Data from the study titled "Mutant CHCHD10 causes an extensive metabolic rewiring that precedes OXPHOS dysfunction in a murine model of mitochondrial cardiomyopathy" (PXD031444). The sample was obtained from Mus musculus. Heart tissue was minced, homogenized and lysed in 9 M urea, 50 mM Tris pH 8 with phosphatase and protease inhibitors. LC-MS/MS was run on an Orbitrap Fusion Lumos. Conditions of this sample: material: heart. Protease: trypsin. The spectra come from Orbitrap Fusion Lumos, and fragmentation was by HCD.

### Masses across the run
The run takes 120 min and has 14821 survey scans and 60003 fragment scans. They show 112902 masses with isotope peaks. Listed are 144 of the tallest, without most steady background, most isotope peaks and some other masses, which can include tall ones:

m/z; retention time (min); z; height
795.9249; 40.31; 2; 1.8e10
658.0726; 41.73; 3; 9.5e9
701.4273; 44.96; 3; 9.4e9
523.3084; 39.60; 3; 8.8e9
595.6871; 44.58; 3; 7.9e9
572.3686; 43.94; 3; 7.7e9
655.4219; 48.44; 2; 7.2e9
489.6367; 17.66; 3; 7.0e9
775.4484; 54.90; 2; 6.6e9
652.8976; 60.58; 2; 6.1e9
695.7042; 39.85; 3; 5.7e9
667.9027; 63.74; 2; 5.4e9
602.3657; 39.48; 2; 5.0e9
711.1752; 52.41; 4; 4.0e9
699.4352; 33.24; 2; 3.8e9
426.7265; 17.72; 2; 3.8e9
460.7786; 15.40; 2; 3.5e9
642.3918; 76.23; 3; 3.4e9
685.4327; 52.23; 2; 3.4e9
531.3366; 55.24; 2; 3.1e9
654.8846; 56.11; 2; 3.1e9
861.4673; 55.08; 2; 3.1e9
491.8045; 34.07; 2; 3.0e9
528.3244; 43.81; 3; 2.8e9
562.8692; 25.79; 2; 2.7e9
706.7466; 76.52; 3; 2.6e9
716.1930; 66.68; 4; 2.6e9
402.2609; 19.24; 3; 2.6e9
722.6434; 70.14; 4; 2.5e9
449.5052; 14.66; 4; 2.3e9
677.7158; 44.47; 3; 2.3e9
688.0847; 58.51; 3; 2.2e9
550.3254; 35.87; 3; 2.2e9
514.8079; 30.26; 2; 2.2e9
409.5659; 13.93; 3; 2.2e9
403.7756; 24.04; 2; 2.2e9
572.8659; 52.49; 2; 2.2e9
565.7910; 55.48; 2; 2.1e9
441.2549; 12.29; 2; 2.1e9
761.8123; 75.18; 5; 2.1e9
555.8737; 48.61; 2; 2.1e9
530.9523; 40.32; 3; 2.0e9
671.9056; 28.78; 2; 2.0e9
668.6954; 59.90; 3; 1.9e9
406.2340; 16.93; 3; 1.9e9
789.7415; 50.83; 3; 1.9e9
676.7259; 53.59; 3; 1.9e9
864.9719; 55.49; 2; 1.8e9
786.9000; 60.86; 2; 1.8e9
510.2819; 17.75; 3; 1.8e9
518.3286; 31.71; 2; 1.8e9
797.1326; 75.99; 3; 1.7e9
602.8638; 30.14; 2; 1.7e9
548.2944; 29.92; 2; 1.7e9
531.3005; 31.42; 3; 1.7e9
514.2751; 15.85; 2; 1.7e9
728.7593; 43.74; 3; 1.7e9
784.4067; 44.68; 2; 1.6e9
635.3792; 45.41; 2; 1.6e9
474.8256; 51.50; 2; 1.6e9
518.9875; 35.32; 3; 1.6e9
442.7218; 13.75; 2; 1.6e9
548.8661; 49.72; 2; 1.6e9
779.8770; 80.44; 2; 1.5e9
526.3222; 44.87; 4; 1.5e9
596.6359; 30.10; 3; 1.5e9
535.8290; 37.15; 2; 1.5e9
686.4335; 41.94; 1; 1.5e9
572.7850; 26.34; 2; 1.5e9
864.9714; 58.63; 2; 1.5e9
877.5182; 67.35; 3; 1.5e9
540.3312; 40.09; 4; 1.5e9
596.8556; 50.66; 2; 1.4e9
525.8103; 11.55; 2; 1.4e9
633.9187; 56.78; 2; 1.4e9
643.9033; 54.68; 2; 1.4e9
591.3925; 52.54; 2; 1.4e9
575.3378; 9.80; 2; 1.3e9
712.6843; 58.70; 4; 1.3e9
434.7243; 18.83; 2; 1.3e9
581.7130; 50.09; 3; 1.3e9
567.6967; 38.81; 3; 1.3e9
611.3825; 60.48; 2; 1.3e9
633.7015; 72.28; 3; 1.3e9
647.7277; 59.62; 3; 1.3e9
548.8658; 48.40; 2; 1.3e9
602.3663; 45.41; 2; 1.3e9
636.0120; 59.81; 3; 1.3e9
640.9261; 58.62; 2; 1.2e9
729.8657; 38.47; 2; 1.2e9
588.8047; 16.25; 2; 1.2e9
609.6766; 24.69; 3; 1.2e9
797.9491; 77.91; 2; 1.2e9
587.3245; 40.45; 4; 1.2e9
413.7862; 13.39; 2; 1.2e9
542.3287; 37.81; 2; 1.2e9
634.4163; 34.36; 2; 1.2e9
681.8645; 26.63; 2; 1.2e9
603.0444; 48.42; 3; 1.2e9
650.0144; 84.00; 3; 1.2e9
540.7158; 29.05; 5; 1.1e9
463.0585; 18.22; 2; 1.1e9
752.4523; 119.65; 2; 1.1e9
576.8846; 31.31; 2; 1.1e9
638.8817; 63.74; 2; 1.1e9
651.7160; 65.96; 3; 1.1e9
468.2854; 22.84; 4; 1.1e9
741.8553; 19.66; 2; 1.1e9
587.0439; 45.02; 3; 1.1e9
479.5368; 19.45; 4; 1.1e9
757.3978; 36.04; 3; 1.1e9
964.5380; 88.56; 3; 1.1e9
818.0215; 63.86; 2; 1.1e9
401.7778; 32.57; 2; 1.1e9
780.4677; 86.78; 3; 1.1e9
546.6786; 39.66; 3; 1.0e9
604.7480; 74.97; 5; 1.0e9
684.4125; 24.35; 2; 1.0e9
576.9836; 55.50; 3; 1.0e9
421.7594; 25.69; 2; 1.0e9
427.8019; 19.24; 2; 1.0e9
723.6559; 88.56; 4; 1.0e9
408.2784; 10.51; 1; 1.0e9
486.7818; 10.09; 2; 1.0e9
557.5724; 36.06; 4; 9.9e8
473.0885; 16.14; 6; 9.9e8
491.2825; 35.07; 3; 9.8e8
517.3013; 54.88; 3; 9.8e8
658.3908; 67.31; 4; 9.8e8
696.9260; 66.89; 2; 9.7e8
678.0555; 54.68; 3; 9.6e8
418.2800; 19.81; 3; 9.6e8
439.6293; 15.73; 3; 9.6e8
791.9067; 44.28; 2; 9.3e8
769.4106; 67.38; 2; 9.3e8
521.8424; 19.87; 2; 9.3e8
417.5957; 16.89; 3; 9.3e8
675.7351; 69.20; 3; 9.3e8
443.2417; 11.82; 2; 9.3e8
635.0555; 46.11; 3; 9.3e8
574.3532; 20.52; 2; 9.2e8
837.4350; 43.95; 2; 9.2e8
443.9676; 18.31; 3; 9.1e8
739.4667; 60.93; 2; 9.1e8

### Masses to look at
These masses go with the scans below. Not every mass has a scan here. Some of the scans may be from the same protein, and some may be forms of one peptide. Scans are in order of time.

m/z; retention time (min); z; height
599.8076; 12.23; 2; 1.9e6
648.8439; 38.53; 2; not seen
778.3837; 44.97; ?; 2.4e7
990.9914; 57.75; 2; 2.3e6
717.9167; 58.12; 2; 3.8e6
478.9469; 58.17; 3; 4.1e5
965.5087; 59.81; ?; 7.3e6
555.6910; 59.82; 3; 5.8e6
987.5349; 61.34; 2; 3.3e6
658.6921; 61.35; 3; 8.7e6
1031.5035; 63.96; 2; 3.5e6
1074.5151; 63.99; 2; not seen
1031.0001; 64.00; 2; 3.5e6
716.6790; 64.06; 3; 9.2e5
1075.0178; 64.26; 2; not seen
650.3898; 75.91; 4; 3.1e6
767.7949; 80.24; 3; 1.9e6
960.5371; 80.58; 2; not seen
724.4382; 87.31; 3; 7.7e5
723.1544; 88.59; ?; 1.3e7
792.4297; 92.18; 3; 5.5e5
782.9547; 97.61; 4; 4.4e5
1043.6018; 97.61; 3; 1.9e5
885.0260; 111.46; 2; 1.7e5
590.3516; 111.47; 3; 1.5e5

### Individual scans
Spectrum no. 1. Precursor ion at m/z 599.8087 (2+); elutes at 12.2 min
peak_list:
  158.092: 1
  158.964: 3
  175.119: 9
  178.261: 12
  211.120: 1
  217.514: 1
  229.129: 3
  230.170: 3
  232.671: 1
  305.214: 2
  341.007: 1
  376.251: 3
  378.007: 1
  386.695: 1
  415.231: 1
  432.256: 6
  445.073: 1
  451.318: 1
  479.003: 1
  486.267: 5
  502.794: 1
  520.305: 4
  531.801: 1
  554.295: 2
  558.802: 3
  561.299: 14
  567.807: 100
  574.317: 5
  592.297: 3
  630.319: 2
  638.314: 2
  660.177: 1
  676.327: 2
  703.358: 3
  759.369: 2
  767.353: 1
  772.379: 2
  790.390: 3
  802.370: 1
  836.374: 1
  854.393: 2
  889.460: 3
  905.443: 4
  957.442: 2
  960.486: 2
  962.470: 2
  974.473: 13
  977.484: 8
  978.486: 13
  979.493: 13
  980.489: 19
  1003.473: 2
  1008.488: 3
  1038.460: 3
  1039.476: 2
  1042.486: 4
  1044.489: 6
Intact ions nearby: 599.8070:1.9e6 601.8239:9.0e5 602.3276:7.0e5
Labelled peaks: precursor-64^2 at 567.81, y5 at 561.30, y1 at 175.12, y4 at 432.26, b3-64 at 574.32, b5-64 at 790.39, y2-17 at 229.13, b4-64 at 703.36, b6-64 at 889.46, b1 at 376.25, intact tag at 305.21, b3 at 638.31, b5 at 854.39, y7-64 at 759.37, y6 at 676.33, y4-17 at 415.23, b4 at 767.35, y1-17 at 158.09, b5-18 at 836.37
Candidate: (+304.21)-AM(+15.99)DESVAR
Conf.: highly likely, 90%
Not ruled out: none
Source protein: Retinol dehydrogenase 14 (Rdh14, Q9ERI6)

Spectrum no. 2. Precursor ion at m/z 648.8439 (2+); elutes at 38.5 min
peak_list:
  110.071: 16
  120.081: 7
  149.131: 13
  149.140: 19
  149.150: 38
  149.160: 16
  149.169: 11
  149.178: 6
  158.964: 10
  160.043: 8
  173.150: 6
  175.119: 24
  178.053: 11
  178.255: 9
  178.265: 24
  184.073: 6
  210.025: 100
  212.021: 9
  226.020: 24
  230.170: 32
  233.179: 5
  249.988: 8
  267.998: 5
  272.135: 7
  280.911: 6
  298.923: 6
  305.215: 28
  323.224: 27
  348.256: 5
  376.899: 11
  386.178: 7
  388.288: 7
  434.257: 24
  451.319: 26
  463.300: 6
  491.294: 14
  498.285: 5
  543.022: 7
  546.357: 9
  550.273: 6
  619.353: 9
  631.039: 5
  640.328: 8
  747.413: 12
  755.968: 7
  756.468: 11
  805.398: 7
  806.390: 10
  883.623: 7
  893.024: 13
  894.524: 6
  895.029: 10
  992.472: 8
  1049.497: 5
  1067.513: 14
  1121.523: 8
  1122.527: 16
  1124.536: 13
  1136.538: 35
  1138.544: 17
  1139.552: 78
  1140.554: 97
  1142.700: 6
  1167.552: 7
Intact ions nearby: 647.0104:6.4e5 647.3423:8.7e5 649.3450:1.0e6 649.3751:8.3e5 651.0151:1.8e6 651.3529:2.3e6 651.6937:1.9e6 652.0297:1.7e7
Labelled peaks: none made
Candidate: none found

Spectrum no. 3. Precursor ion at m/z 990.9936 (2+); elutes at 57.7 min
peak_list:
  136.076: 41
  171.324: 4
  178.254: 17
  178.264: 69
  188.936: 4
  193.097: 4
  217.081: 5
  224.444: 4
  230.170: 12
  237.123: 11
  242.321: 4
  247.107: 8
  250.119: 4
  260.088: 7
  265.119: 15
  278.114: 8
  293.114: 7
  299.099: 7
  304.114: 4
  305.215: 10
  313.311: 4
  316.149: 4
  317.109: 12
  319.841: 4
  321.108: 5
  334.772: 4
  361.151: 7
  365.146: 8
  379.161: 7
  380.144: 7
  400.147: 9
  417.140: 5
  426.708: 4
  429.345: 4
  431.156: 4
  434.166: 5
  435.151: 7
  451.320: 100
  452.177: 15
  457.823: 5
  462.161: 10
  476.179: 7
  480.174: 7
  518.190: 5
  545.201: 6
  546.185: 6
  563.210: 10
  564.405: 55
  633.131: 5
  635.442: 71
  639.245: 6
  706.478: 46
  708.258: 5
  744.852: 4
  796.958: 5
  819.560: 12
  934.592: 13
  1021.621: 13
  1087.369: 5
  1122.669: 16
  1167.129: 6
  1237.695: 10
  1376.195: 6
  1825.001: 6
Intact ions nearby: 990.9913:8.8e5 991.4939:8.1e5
Labelled peaks: y1 at 451.32, y3 at 635.44, y2 at 564.41, y4 at 706.48, immonium Y at 136.08, y8 at 1122.67, a5 at 452.18, int(YT) at 265.12, y6 at 934.59, y7 at 1021.62, y5 at 819.56, b4 at 317.11, int(YT-28) at 237.12, intact tag at 305.22, y9 at 1237.70, b6-18 at 563.21, b5-18 at 462.16, int(YT-18) at 247.11, int(GGY) at 278.11, b5 at 480.17, b3 at 260.09, b4-18 at 299.10, int(GGYT) at 379.16, int(TYD) at 380.14, int(DT) at 217.08, int(DTS) at 304.11, int(SDL) at 316.15
Candidate: SDGGYTYDTSDLAAIK(+304.21)
Conf.: almost certain, 99%
Not ruled out: none
Source protein: Arginine--tRNA ligase, cytoplasmic (Rars1, Q9D0I9)

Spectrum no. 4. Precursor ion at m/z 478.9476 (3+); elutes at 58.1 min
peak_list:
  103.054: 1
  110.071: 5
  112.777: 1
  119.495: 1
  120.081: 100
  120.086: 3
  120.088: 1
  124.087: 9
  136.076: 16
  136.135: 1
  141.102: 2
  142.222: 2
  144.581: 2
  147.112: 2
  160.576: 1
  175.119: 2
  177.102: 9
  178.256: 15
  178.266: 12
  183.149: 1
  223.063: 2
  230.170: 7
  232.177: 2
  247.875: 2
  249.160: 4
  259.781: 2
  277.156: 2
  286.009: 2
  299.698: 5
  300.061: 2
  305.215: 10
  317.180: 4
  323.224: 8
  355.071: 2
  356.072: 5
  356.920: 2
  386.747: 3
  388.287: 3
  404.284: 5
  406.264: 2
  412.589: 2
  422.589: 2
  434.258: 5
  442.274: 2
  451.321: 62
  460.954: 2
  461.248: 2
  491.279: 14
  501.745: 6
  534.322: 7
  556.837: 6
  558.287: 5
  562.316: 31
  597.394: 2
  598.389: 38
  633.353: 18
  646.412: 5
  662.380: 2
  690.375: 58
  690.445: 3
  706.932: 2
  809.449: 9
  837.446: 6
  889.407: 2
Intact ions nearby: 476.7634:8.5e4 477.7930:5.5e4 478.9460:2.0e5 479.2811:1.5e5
Labelled peaks: immonium F at 120.08, y1 at 451.32, b5 at 690.38, y2 at 598.39, b3 at 562.32, b4 at 633.35, b2 at 491.28, intact tag at 305.22, a6 at 809.45, a3 at 534.32, b6 at 837.45, b1 at 434.26, y2^2 at 299.70, a5 at 662.38, a1 at 406.26
Candidate: (+304.21)-EGAAGFFK(+304.21)
Conf.: almost certain, 99%
Not ruled out: none
Source protein: Intermembrane lipid transfer protein VPS13C (Vps13c, Q8BX70) (or a close relative)

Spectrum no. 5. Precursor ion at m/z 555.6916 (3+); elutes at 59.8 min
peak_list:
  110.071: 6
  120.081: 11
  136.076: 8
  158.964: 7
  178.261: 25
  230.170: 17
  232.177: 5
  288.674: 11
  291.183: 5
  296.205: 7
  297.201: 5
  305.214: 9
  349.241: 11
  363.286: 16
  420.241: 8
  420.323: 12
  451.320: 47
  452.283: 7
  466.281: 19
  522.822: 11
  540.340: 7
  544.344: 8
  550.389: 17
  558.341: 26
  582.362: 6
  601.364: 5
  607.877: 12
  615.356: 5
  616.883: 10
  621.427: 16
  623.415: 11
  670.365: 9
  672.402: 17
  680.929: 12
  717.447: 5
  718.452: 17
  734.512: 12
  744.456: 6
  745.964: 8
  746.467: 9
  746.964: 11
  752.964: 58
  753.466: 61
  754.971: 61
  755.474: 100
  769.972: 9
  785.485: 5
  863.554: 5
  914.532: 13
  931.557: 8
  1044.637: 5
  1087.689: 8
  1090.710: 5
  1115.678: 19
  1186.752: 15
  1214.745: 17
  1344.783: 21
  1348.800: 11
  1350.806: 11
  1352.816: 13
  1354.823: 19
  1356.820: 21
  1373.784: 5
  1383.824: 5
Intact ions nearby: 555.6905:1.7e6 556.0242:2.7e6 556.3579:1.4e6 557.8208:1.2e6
Labelled peaks: y1 at 451.32, b7^2 at 558.34, b5^2 at 466.28, b7 at 1115.68, b3-17 at 672.40, b8 at 1214.75, y2 at 550.39, y3 at 621.43, a8 at 1186.75, b5-17 at 914.53, b8^2 at 607.88, y4 at 734.51, y8^2 at 623.42, b2^2 at 288.67, b6^2 at 522.82, intact tag at 305.21, b1 at 420.24, b5 at 931.56, b6 at 1044.64, b4-17 at 785.49, y5 at 863.55
Candidate: (+304.21)-DRIIELAVK(+304.21)
Conf.: almost certain, 99%
Not ruled out: none
Source protein: Oxidoreductase NAD-binding domain-containing protein 1 (Oxnad1, Q8VE38)

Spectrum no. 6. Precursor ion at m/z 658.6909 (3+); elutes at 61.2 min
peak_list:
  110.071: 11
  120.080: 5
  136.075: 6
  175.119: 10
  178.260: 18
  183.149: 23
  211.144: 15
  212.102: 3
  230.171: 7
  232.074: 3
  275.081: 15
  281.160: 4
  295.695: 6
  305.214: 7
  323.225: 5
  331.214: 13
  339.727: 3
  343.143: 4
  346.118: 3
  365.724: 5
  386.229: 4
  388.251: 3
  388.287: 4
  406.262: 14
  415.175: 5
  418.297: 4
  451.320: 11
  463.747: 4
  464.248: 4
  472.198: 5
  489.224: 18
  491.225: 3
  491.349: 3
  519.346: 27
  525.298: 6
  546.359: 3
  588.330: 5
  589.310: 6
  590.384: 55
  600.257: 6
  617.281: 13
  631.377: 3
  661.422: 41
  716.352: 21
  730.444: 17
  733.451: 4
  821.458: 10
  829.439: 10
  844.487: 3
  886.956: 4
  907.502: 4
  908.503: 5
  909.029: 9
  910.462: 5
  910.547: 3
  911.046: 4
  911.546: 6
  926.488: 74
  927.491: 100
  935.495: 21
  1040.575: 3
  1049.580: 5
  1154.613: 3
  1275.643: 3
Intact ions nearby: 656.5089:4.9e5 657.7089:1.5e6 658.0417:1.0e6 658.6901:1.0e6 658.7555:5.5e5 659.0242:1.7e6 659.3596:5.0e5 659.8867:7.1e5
Labelled peaks: y8 at 926.49, b3 at 590.38, b4 at 661.42, b2 at 519.35, int(LP-28) at 183.15, b6 at 935.50, y6 at 716.35, y4 at 489.22, int(C(+57.02)N) at 275.08, int(LP) at 211.14, b1 at 406.26, y5 at 617.28, y1 at 175.12, y7 at 829.44, b5 at 821.46, intact tag at 305.21, y5-17 at 600.26, y4-17 at 472.20, y3-17 at 415.18, y8^2+i at 464.25, a6 at 907.50, y8^2 at 463.75, int(AC(+57.02)N) at 346.12, int(AC(+57.02)) at 232.07, a2 at 491.35
Candidate: (+304.21)-TIAAC(+57.02)NLPIVQGPC(+57.02)R
Conf.: almost certain, 99%
Not ruled out: none
Source protein: Protein AMBP (Ambp, Q07456)

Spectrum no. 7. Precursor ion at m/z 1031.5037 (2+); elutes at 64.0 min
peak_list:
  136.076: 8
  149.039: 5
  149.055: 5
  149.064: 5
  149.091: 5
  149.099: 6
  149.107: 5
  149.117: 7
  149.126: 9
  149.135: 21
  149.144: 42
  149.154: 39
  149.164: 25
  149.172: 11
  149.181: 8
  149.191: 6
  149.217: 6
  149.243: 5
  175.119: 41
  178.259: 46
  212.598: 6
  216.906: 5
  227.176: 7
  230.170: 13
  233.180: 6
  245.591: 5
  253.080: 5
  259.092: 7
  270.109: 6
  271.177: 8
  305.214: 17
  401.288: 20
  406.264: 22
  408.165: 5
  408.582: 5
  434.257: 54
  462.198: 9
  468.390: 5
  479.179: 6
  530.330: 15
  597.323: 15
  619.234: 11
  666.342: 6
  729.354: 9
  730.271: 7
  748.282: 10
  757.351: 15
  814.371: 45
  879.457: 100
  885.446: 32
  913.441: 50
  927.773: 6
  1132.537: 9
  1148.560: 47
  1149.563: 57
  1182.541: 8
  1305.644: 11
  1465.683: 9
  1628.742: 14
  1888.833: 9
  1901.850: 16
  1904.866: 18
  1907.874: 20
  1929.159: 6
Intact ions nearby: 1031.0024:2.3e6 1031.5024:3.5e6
Labelled peaks: y7 at 879.46, y10+i at 1149.56, b1 at 434.26, b5 at 913.44, y10 at 1148.56, b4 at 814.37, y1 at 175.12, a5 at 885.45, a1 at 406.26, y3 at 401.29, intact tag at 305.21, y4 at 530.33, b3 at 757.35, b2 at 597.32, int(PGDGYE) at 619.23, a3 at 729.35, immonium Y at 136.08, y2-17 at 271.18, b8 at 1182.54, int(EE) at 259.09, int(LI) at 227.18, int(PGD) at 270.11, int(GYEE) at 479.18
Candidate: (+304.21)-EYC(+57.02)GVPGDGYEELIR with an M+1 precursor
Conf.: almost certain, 99%
Not ruled out: none
Source protein: Protein AMBP (Ambp, Q07456)

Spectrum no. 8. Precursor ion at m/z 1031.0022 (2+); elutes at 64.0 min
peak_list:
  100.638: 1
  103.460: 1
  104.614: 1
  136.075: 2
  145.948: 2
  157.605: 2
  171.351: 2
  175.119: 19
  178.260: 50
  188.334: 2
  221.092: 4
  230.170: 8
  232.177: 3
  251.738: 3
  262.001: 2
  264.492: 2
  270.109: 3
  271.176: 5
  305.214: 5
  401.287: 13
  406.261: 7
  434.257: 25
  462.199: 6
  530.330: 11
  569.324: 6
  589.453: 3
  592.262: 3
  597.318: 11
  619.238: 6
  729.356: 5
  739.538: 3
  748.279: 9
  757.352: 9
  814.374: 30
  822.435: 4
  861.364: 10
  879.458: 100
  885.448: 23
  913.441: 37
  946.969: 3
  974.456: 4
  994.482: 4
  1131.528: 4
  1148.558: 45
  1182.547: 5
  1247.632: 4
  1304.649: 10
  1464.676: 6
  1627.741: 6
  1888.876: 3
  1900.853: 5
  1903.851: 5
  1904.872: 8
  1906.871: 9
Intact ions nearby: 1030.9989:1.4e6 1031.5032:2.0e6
Labelled peaks: y7 at 879.46, y10 at 1148.56, b5 at 913.44, b4 at 814.37, b1 at 434.26, a5 at 885.45, y1 at 175.12, y3 at 401.29, y4 at 530.33, b2 at 597.32, y12 at 1304.65, b3 at 757.35, a1 at 406.26, y13 at 1464.68, int(PGDGYE) at 619.24, a2 at 569.32, y14 at 1627.74, intact tag at 305.21, a3 at 729.36, b8 at 1182.55, y2-17 at 271.18, y10-17 at 1131.53, y8 at 994.48, int(GY) at 221.09, y11 at 1247.63, y6 at 822.44, int(PGD) at 270.11, immonium Y at 136.08
Candidate: (+304.21)-EYC(+57.02)GVPGDGYEELIR
Conf.: almost certain, 99%
Not ruled out: none
Source protein: Protein AMBP (Ambp, Q07456)

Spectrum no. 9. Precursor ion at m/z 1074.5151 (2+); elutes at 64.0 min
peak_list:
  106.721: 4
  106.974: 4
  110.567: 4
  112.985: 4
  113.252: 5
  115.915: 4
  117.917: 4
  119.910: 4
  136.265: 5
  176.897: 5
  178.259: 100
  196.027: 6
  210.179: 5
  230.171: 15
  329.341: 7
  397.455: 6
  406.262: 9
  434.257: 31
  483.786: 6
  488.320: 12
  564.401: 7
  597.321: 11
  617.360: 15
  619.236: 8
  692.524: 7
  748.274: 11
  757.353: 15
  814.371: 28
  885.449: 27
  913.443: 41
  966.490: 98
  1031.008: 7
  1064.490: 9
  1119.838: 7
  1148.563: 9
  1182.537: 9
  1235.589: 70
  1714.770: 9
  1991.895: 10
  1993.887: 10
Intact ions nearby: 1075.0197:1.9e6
Compared with scan 8, the neutral mass is about 87.03 Da heavier. The peaks in common include that scan's b1, b2, b3, b4, b5 and b8. Shifted by that mass: that scan's y3 to 488.32 (y4 here), y4 to 617.36 (y5 here), y7 to 966.49 (y8 here), y10 to 1235.59 (y11 here), y14 to 1714.77 (y15 here).
Labelled peaks: y8 at 966.49, y11 at 1235.59, b5 at 913.44, b1 at 434.26, b4 at 814.37, a5 at 885.45, y5 at 617.36, b3 at 757.35, y4 at 488.32, b2 at 597.32, y9-17 at 1064.49, b8 at 1182.54, a1 at 406.26, y15 at 1714.77, int(PGDGYE) at 619.24
Candidate: (+304.21)-EYC(+57.02)GVPGDGYEELIRS
Conf.: almost certain, 99%
Not ruled out: none
Source protein: Protein AMBP (Ambp, Q07456)

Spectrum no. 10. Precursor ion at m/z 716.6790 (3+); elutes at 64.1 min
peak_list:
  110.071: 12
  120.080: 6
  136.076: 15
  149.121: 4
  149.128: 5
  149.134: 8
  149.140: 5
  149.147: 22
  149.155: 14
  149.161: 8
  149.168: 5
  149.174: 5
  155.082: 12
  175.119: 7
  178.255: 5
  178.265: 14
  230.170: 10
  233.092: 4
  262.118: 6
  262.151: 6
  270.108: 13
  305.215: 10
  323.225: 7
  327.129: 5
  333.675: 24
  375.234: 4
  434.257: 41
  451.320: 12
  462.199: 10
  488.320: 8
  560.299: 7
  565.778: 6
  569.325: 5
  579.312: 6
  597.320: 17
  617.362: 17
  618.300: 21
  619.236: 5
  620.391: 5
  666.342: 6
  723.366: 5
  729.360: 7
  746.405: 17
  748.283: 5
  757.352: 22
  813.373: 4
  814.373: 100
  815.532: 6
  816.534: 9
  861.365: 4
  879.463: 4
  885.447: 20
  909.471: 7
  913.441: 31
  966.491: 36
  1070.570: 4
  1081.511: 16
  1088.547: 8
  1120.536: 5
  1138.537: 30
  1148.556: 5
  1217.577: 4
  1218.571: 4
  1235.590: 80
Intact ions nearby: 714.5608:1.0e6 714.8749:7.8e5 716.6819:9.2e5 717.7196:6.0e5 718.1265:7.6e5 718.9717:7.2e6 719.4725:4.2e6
The same neutral mass as scan 9, in a different charge state and at about the same time. Recurring here: scan 9's b2, b3, b4, b5, y4, y5, y8 and y11.
Labelled peaks: b4 at 814.37, y11 at 1235.59, b1 at 434.26, y8 at 966.49, b5 at 913.44, y10 at 1138.54, b3 at 757.35, y11^2 at 618.30, a5 at 885.45, b2 at 597.32, y5 at 617.36, y6 at 746.41, y9 at 1081.51, immonium Y at 136.08, int(PGD) at 270.11, int(PG) at 155.08, intact tag at 305.22, y4 at 488.32, y7 at 909.47, a3 at 729.36, y2 at 262.15, b2-18 at 579.31, int(PGDG) at 327.13, a2 at 569.33, y10-18 at 1120.54, int(PGDGYE) at 619.24, y11-17 at 1218.57, y11-18 at 1217.58, y3 at 375.23
Candidate: (+304.21)-EYC(+57.02)GVPGDGYEELIRS
Conf.: almost certain, 99%
Not ruled out: none
Source protein: Protein AMBP (Ambp, Q07456)

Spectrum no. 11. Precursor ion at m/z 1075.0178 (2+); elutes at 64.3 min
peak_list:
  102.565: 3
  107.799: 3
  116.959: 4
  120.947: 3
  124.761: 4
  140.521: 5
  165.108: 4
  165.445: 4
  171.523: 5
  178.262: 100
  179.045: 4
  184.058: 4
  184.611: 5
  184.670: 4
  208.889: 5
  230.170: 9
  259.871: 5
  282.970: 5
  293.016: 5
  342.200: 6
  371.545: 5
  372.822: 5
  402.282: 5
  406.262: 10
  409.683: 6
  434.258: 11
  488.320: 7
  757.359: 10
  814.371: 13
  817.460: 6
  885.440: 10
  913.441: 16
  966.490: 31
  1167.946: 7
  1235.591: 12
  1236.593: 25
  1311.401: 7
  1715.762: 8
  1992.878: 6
Labelled peaks: y8 at 966.49, y11+i at 1236.59, b5 at 913.44, b4 at 814.37, y11 at 1235.59, b1 at 434.26, b3 at 757.36, a5 at 885.44, a1 at 406.26, y4 at 488.32
Candidate: (+304.21)-EYC(+57.02)GVPGDGYEELIRS with an M+1 precursor
Conf.: highly likely, 90%
Not ruled out: none
Source protein: Protein AMBP (Ambp, Q07456)

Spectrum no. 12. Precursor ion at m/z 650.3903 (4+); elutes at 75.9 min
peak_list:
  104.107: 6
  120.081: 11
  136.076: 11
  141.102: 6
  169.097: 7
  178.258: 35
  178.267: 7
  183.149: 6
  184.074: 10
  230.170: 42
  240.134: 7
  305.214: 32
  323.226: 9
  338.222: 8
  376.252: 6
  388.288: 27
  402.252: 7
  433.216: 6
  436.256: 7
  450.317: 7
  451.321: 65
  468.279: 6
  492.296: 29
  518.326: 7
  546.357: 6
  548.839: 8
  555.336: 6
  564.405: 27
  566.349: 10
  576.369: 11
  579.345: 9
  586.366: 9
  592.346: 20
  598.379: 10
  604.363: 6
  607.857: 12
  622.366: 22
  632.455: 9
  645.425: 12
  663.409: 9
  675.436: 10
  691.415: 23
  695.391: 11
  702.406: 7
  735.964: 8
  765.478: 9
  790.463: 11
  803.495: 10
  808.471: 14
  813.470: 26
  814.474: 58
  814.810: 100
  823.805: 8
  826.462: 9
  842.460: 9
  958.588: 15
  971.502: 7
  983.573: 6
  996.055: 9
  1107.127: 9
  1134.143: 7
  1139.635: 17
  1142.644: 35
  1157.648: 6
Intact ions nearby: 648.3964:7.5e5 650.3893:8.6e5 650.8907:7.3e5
Labelled peaks: y1 at 451.32, intact tag at 305.21, b3^2 at 492.30, y3 at 695.39, immonium F at 120.08, b5^2 at 598.38, y2 at 566.35, y4 at 842.46, b7^3 at 586.37, b4^2 at 548.84, y5 at 971.50, y6^2 at 702.41, b1 at 436.26
Candidate: (+304.21)-MK(+304.21)DIVK(+304.21)EFEDK(+304.21)
Conf.: almost certain, 99%
Not ruled out: none
Source protein: Arginine--tRNA ligase, cytoplasmic (Rars1, Q9D0I9)

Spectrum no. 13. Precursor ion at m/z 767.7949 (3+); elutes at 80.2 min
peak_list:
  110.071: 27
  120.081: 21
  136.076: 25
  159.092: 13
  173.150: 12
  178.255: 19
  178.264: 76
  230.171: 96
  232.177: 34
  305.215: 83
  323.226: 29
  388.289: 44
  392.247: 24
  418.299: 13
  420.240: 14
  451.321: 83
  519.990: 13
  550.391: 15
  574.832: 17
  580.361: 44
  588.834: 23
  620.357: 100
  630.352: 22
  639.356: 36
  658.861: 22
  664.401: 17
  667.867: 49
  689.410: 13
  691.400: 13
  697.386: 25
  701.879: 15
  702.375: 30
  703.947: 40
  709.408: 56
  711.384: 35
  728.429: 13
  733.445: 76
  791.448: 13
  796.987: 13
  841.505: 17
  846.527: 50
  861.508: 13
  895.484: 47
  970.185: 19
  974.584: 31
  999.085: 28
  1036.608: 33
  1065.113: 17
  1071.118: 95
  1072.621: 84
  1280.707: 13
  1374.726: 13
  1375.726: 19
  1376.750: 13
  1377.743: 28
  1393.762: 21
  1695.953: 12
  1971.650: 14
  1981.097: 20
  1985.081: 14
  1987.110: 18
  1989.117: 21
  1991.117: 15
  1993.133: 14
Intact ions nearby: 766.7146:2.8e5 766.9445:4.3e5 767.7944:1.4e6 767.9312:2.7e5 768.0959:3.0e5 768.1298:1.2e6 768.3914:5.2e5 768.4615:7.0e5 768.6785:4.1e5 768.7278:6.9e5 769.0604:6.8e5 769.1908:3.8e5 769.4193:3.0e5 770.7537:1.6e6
Labelled peaks: b3 at 620.36, intact tag at 305.22, y1 at 451.32, b4 at 733.45, y3 at 709.41, b5 at 846.53, y4 at 895.48, y2 at 580.36, b7^2 at 703.95, b6 at 974.58, b1 at 392.25, y8^2 at 841.51, y5^2 at 664.40, b9^2 at 861.51, b8^2 at 796.99, immonium W at 159.09, y3-18 at 691.40, y6^2 at 728.43
Candidate: (+304.21)-SIDLIQK(+304.21)WEEK(+304.21)
Conf.: almost certain, 99%
Not ruled out: none
Source protein: Choline-phosphate cytidylyltransferase A (Pcyt1a, P49586)

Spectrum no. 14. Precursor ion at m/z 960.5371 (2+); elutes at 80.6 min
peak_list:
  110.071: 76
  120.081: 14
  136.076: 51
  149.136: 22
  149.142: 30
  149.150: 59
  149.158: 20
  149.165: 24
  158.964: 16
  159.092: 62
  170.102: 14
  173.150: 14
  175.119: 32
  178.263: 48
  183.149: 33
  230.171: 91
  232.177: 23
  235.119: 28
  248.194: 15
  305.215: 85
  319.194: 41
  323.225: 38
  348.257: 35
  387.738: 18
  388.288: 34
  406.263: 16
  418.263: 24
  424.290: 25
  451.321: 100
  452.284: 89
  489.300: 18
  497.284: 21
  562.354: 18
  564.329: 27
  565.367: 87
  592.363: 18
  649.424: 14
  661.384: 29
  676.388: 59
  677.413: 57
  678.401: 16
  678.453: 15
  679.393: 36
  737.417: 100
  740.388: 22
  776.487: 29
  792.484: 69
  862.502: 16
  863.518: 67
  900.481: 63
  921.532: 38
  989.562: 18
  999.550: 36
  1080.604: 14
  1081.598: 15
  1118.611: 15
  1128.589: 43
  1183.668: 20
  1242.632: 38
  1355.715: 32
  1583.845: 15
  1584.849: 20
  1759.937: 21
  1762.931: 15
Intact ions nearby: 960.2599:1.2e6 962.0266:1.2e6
Labelled peaks: y1 at 451.32, b4 at 737.42, b1 at 452.28, b2 at 565.37, intact tag at 305.22, y4 at 792.48, b5 at 900.48, immonium Y at 136.08, b7 at 1128.59, y5 at 921.53, b8 at 1242.63, b6 at 999.55, b9 at 1355.72, a1 at 424.29, y7 at 1183.67, y3 at 678.45, immonium F at 120.08
Candidate: (+304.21)-FLGDYVENLNK(+304.21)
Conf.: almost certain, 99%
Not ruled out: none
Source protein: Intermembrane lipid transfer protein VPS13C (Vps13c, Q8BX70)

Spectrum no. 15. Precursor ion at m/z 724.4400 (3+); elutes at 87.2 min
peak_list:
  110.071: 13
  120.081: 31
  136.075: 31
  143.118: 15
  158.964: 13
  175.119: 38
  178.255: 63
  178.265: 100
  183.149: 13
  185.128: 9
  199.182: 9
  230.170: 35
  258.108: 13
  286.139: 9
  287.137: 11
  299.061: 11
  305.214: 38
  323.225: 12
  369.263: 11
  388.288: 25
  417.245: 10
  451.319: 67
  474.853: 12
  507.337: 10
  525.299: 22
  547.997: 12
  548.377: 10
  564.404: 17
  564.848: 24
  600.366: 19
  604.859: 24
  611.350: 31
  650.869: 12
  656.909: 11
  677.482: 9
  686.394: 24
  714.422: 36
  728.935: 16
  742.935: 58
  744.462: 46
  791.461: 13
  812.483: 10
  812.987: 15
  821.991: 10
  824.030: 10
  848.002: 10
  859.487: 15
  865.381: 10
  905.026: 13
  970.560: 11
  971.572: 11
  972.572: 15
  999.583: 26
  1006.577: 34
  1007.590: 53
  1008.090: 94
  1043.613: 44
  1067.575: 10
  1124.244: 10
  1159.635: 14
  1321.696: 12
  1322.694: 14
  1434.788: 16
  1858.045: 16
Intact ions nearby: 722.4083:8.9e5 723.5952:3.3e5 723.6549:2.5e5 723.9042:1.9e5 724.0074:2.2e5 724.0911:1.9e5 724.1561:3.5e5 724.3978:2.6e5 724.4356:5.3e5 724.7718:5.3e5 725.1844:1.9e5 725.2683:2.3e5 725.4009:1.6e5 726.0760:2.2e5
Labelled peaks: y6 at 744.46, y9 at 1043.61, intact tag at 305.21, y1 at 175.12, b7^2 at 714.42, immonium Y at 136.08, b4^2 at 564.85, b5^2 at 600.37, y12 at 1434.79, y7 at 859.49, b9-18^2+i at 812.99, y8 at 972.57, y11+i at 1322.69, y11 at 1321.70, b6^2 at 656.91, b1^2 at 369.26, y2-17 at 287.14, b3^2 at 507.34, y3 at 417.25, b9-18^2 at 812.48
Candidate: (+304.21)-K(+304.21)IYDALDITLIER
Conf.: almost certain, 99%
Not ruled out: none
Source protein: Arginine--tRNA ligase, cytoplasmic (Rars1, Q9D0I9)

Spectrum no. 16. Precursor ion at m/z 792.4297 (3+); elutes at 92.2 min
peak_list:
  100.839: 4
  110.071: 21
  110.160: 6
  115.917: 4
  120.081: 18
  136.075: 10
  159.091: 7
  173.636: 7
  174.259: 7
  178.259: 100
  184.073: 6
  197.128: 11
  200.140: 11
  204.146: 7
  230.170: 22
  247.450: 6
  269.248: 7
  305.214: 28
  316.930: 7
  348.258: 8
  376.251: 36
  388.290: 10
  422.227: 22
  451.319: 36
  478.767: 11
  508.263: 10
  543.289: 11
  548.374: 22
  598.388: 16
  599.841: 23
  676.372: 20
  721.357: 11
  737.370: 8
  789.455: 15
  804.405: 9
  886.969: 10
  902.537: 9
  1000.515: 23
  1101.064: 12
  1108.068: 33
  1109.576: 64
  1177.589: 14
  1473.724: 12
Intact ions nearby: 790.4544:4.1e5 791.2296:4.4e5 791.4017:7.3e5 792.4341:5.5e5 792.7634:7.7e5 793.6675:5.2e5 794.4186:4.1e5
Labelled peaks: b1 at 376.25, y1 at 451.32, intact tag at 305.21, y7^2 at 599.84, y13^2 at 1000.52, b3 at 676.37, immonium F at 120.08, y2 at 598.39, b4 at 789.46, b7 at 1177.59, y9 at 1473.72, b5 at 902.54, a1 at 348.26, y9^2 at 737.37, immonium W at 159.09
Candidate: (+304.21)-AWNLIC(+57.02)DVSREEFK(+304.21)
Conf.: almost certain, 99%
Not ruled out: none
Source protein: Arginine--tRNA ligase, cytoplasmic (Rars1, Q9D0I9)

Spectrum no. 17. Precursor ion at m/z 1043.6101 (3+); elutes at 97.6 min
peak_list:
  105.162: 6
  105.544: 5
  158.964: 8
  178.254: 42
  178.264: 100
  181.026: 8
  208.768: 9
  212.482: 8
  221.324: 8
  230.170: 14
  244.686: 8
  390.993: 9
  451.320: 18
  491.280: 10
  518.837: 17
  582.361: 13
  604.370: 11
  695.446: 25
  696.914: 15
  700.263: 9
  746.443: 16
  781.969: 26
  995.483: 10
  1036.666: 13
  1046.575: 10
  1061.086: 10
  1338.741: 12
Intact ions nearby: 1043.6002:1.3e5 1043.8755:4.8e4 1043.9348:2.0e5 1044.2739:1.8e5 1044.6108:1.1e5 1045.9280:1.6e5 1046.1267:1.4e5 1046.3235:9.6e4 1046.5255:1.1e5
Labelled peaks: b9^2 at 781.97, y3 at 695.45, y1 at 451.32, b4^2 at 518.84, b8^2 at 746.44, b7^2 at 696.91, y2 at 582.36, b4 at 1036.67, b2 at 491.28, b14^2 at 1061.09
Candidate: (+304.21)-GELK(+304.21)PMQVALSQDDLTVLMK(+304.21)
Conf.: highly likely, 90%
Not ruled out: none
Source protein: Intermembrane lipid transfer protein VPS13C (Vps13c, Q8BX70)

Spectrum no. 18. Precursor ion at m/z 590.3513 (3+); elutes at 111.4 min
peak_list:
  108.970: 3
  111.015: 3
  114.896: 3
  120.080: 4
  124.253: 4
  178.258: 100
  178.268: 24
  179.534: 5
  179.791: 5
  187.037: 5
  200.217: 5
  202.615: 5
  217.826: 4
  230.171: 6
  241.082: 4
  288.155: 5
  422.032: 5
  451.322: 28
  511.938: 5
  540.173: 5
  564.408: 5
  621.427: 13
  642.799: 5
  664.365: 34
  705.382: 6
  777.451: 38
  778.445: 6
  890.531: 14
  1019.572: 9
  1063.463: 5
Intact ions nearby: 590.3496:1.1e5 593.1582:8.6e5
Labelled peaks: b4 at 777.45, b3 at 664.37, y1 at 451.32, b5 at 890.53, y3 at 621.43, b6 at 1019.57, y2 at 564.41
Candidate: (+304.21)-LMDLLEEGLK(+304.21)
Conf.: almost certain, 98%
Not ruled out: none
Source protein: Arginine--tRNA ligase, cytoplasmic (Rars1, Q9D0I9)

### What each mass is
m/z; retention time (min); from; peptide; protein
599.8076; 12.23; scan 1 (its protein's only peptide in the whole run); (+304.21)-AM(+15.99)DESVAR; Rdh14 (rests on one peptide)
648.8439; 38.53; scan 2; unknown; -
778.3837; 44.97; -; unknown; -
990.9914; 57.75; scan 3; SDGGYTYDTSDLAAIK(+304.21); Rars1
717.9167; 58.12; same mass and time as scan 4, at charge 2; (+304.21)-EGAAGFFK(+304.21); Vps13c (or a close relative)
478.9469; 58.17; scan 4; (+304.21)-EGAAGFFK(+304.21); Vps13c (or a close relative)
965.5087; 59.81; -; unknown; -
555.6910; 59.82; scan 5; (+304.21)-DRIIELAVK(+304.21); Oxnad1
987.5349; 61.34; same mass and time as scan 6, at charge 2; (+304.21)-TIAAC(+57.02)NLPIVQGPC(+57.02)R; Ambp
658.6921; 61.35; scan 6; (+304.21)-TIAAC(+57.02)NLPIVQGPC(+57.02)R; Ambp
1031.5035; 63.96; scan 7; (+304.21)-EYC(+57.02)GVPGDGYEELIR with an M+1 precursor; Ambp
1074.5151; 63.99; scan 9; (+304.21)-EYC(+57.02)GVPGDGYEELIRS; Ambp
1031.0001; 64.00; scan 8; (+304.21)-EYC(+57.02)GVPGDGYEELIR; Ambp
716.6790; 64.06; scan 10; (+304.21)-EYC(+57.02)GVPGDGYEELIRS; Ambp
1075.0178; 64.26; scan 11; (+304.21)-EYC(+57.02)GVPGDGYEELIRS with an M+1 precursor; Ambp
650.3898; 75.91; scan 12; (+304.21)-MK(+304.21)DIVK(+304.21)EFEDK(+304.21); Rars1
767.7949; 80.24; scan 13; (+304.21)-SIDLIQK(+304.21)WEEK(+304.21); Pcyt1a
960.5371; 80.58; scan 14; (+304.21)-FLGDYVENLNK(+304.21); Vps13c
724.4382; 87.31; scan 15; (+304.21)-K(+304.21)IYDALDITLIER; Rars1
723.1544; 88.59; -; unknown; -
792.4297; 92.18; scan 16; (+304.21)-AWNLIC(+57.02)DVSREEFK(+304.21); Rars1
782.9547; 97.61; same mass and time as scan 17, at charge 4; (+304.21)-GELK(+304.21)PMQVALSQDDLTVLMK(+304.21); Vps13c
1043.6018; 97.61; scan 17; (+304.21)-GELK(+304.21)PMQVALSQDDLTVLMK(+304.21); Vps13c
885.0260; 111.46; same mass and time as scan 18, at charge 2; (+304.21)-LMDLLEEGLK(+304.21); Rars1
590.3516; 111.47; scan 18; (+304.21)-LMDLLEEGLK(+304.21); Rars1

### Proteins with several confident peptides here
- Scans 3, 12, 15, 16 and 18: 5 peptides of Arginine--tRNA ligase, cytoplasmic (Rars1, Q9D0I9). These scans cover residues 307-333, 342-352, 378-393 and 462-471 of its 660 residues.
- Scans 4, 14 and 17: 3 peptides of Intermembrane lipid transfer protein VPS13C (Vps13c, Q8BX70). These scans cover residues 14-24, 1858-1877 and 3541-3548 of its 3748 residues. 1 of the peptides could also come from a close relative.
- Scans 6, 7, 8, 9, 10 and 11: 3 peptides of Protein AMBP (Ambp, Q07456). These scans cover residues 282-296 and 334-349 of its 349 residues.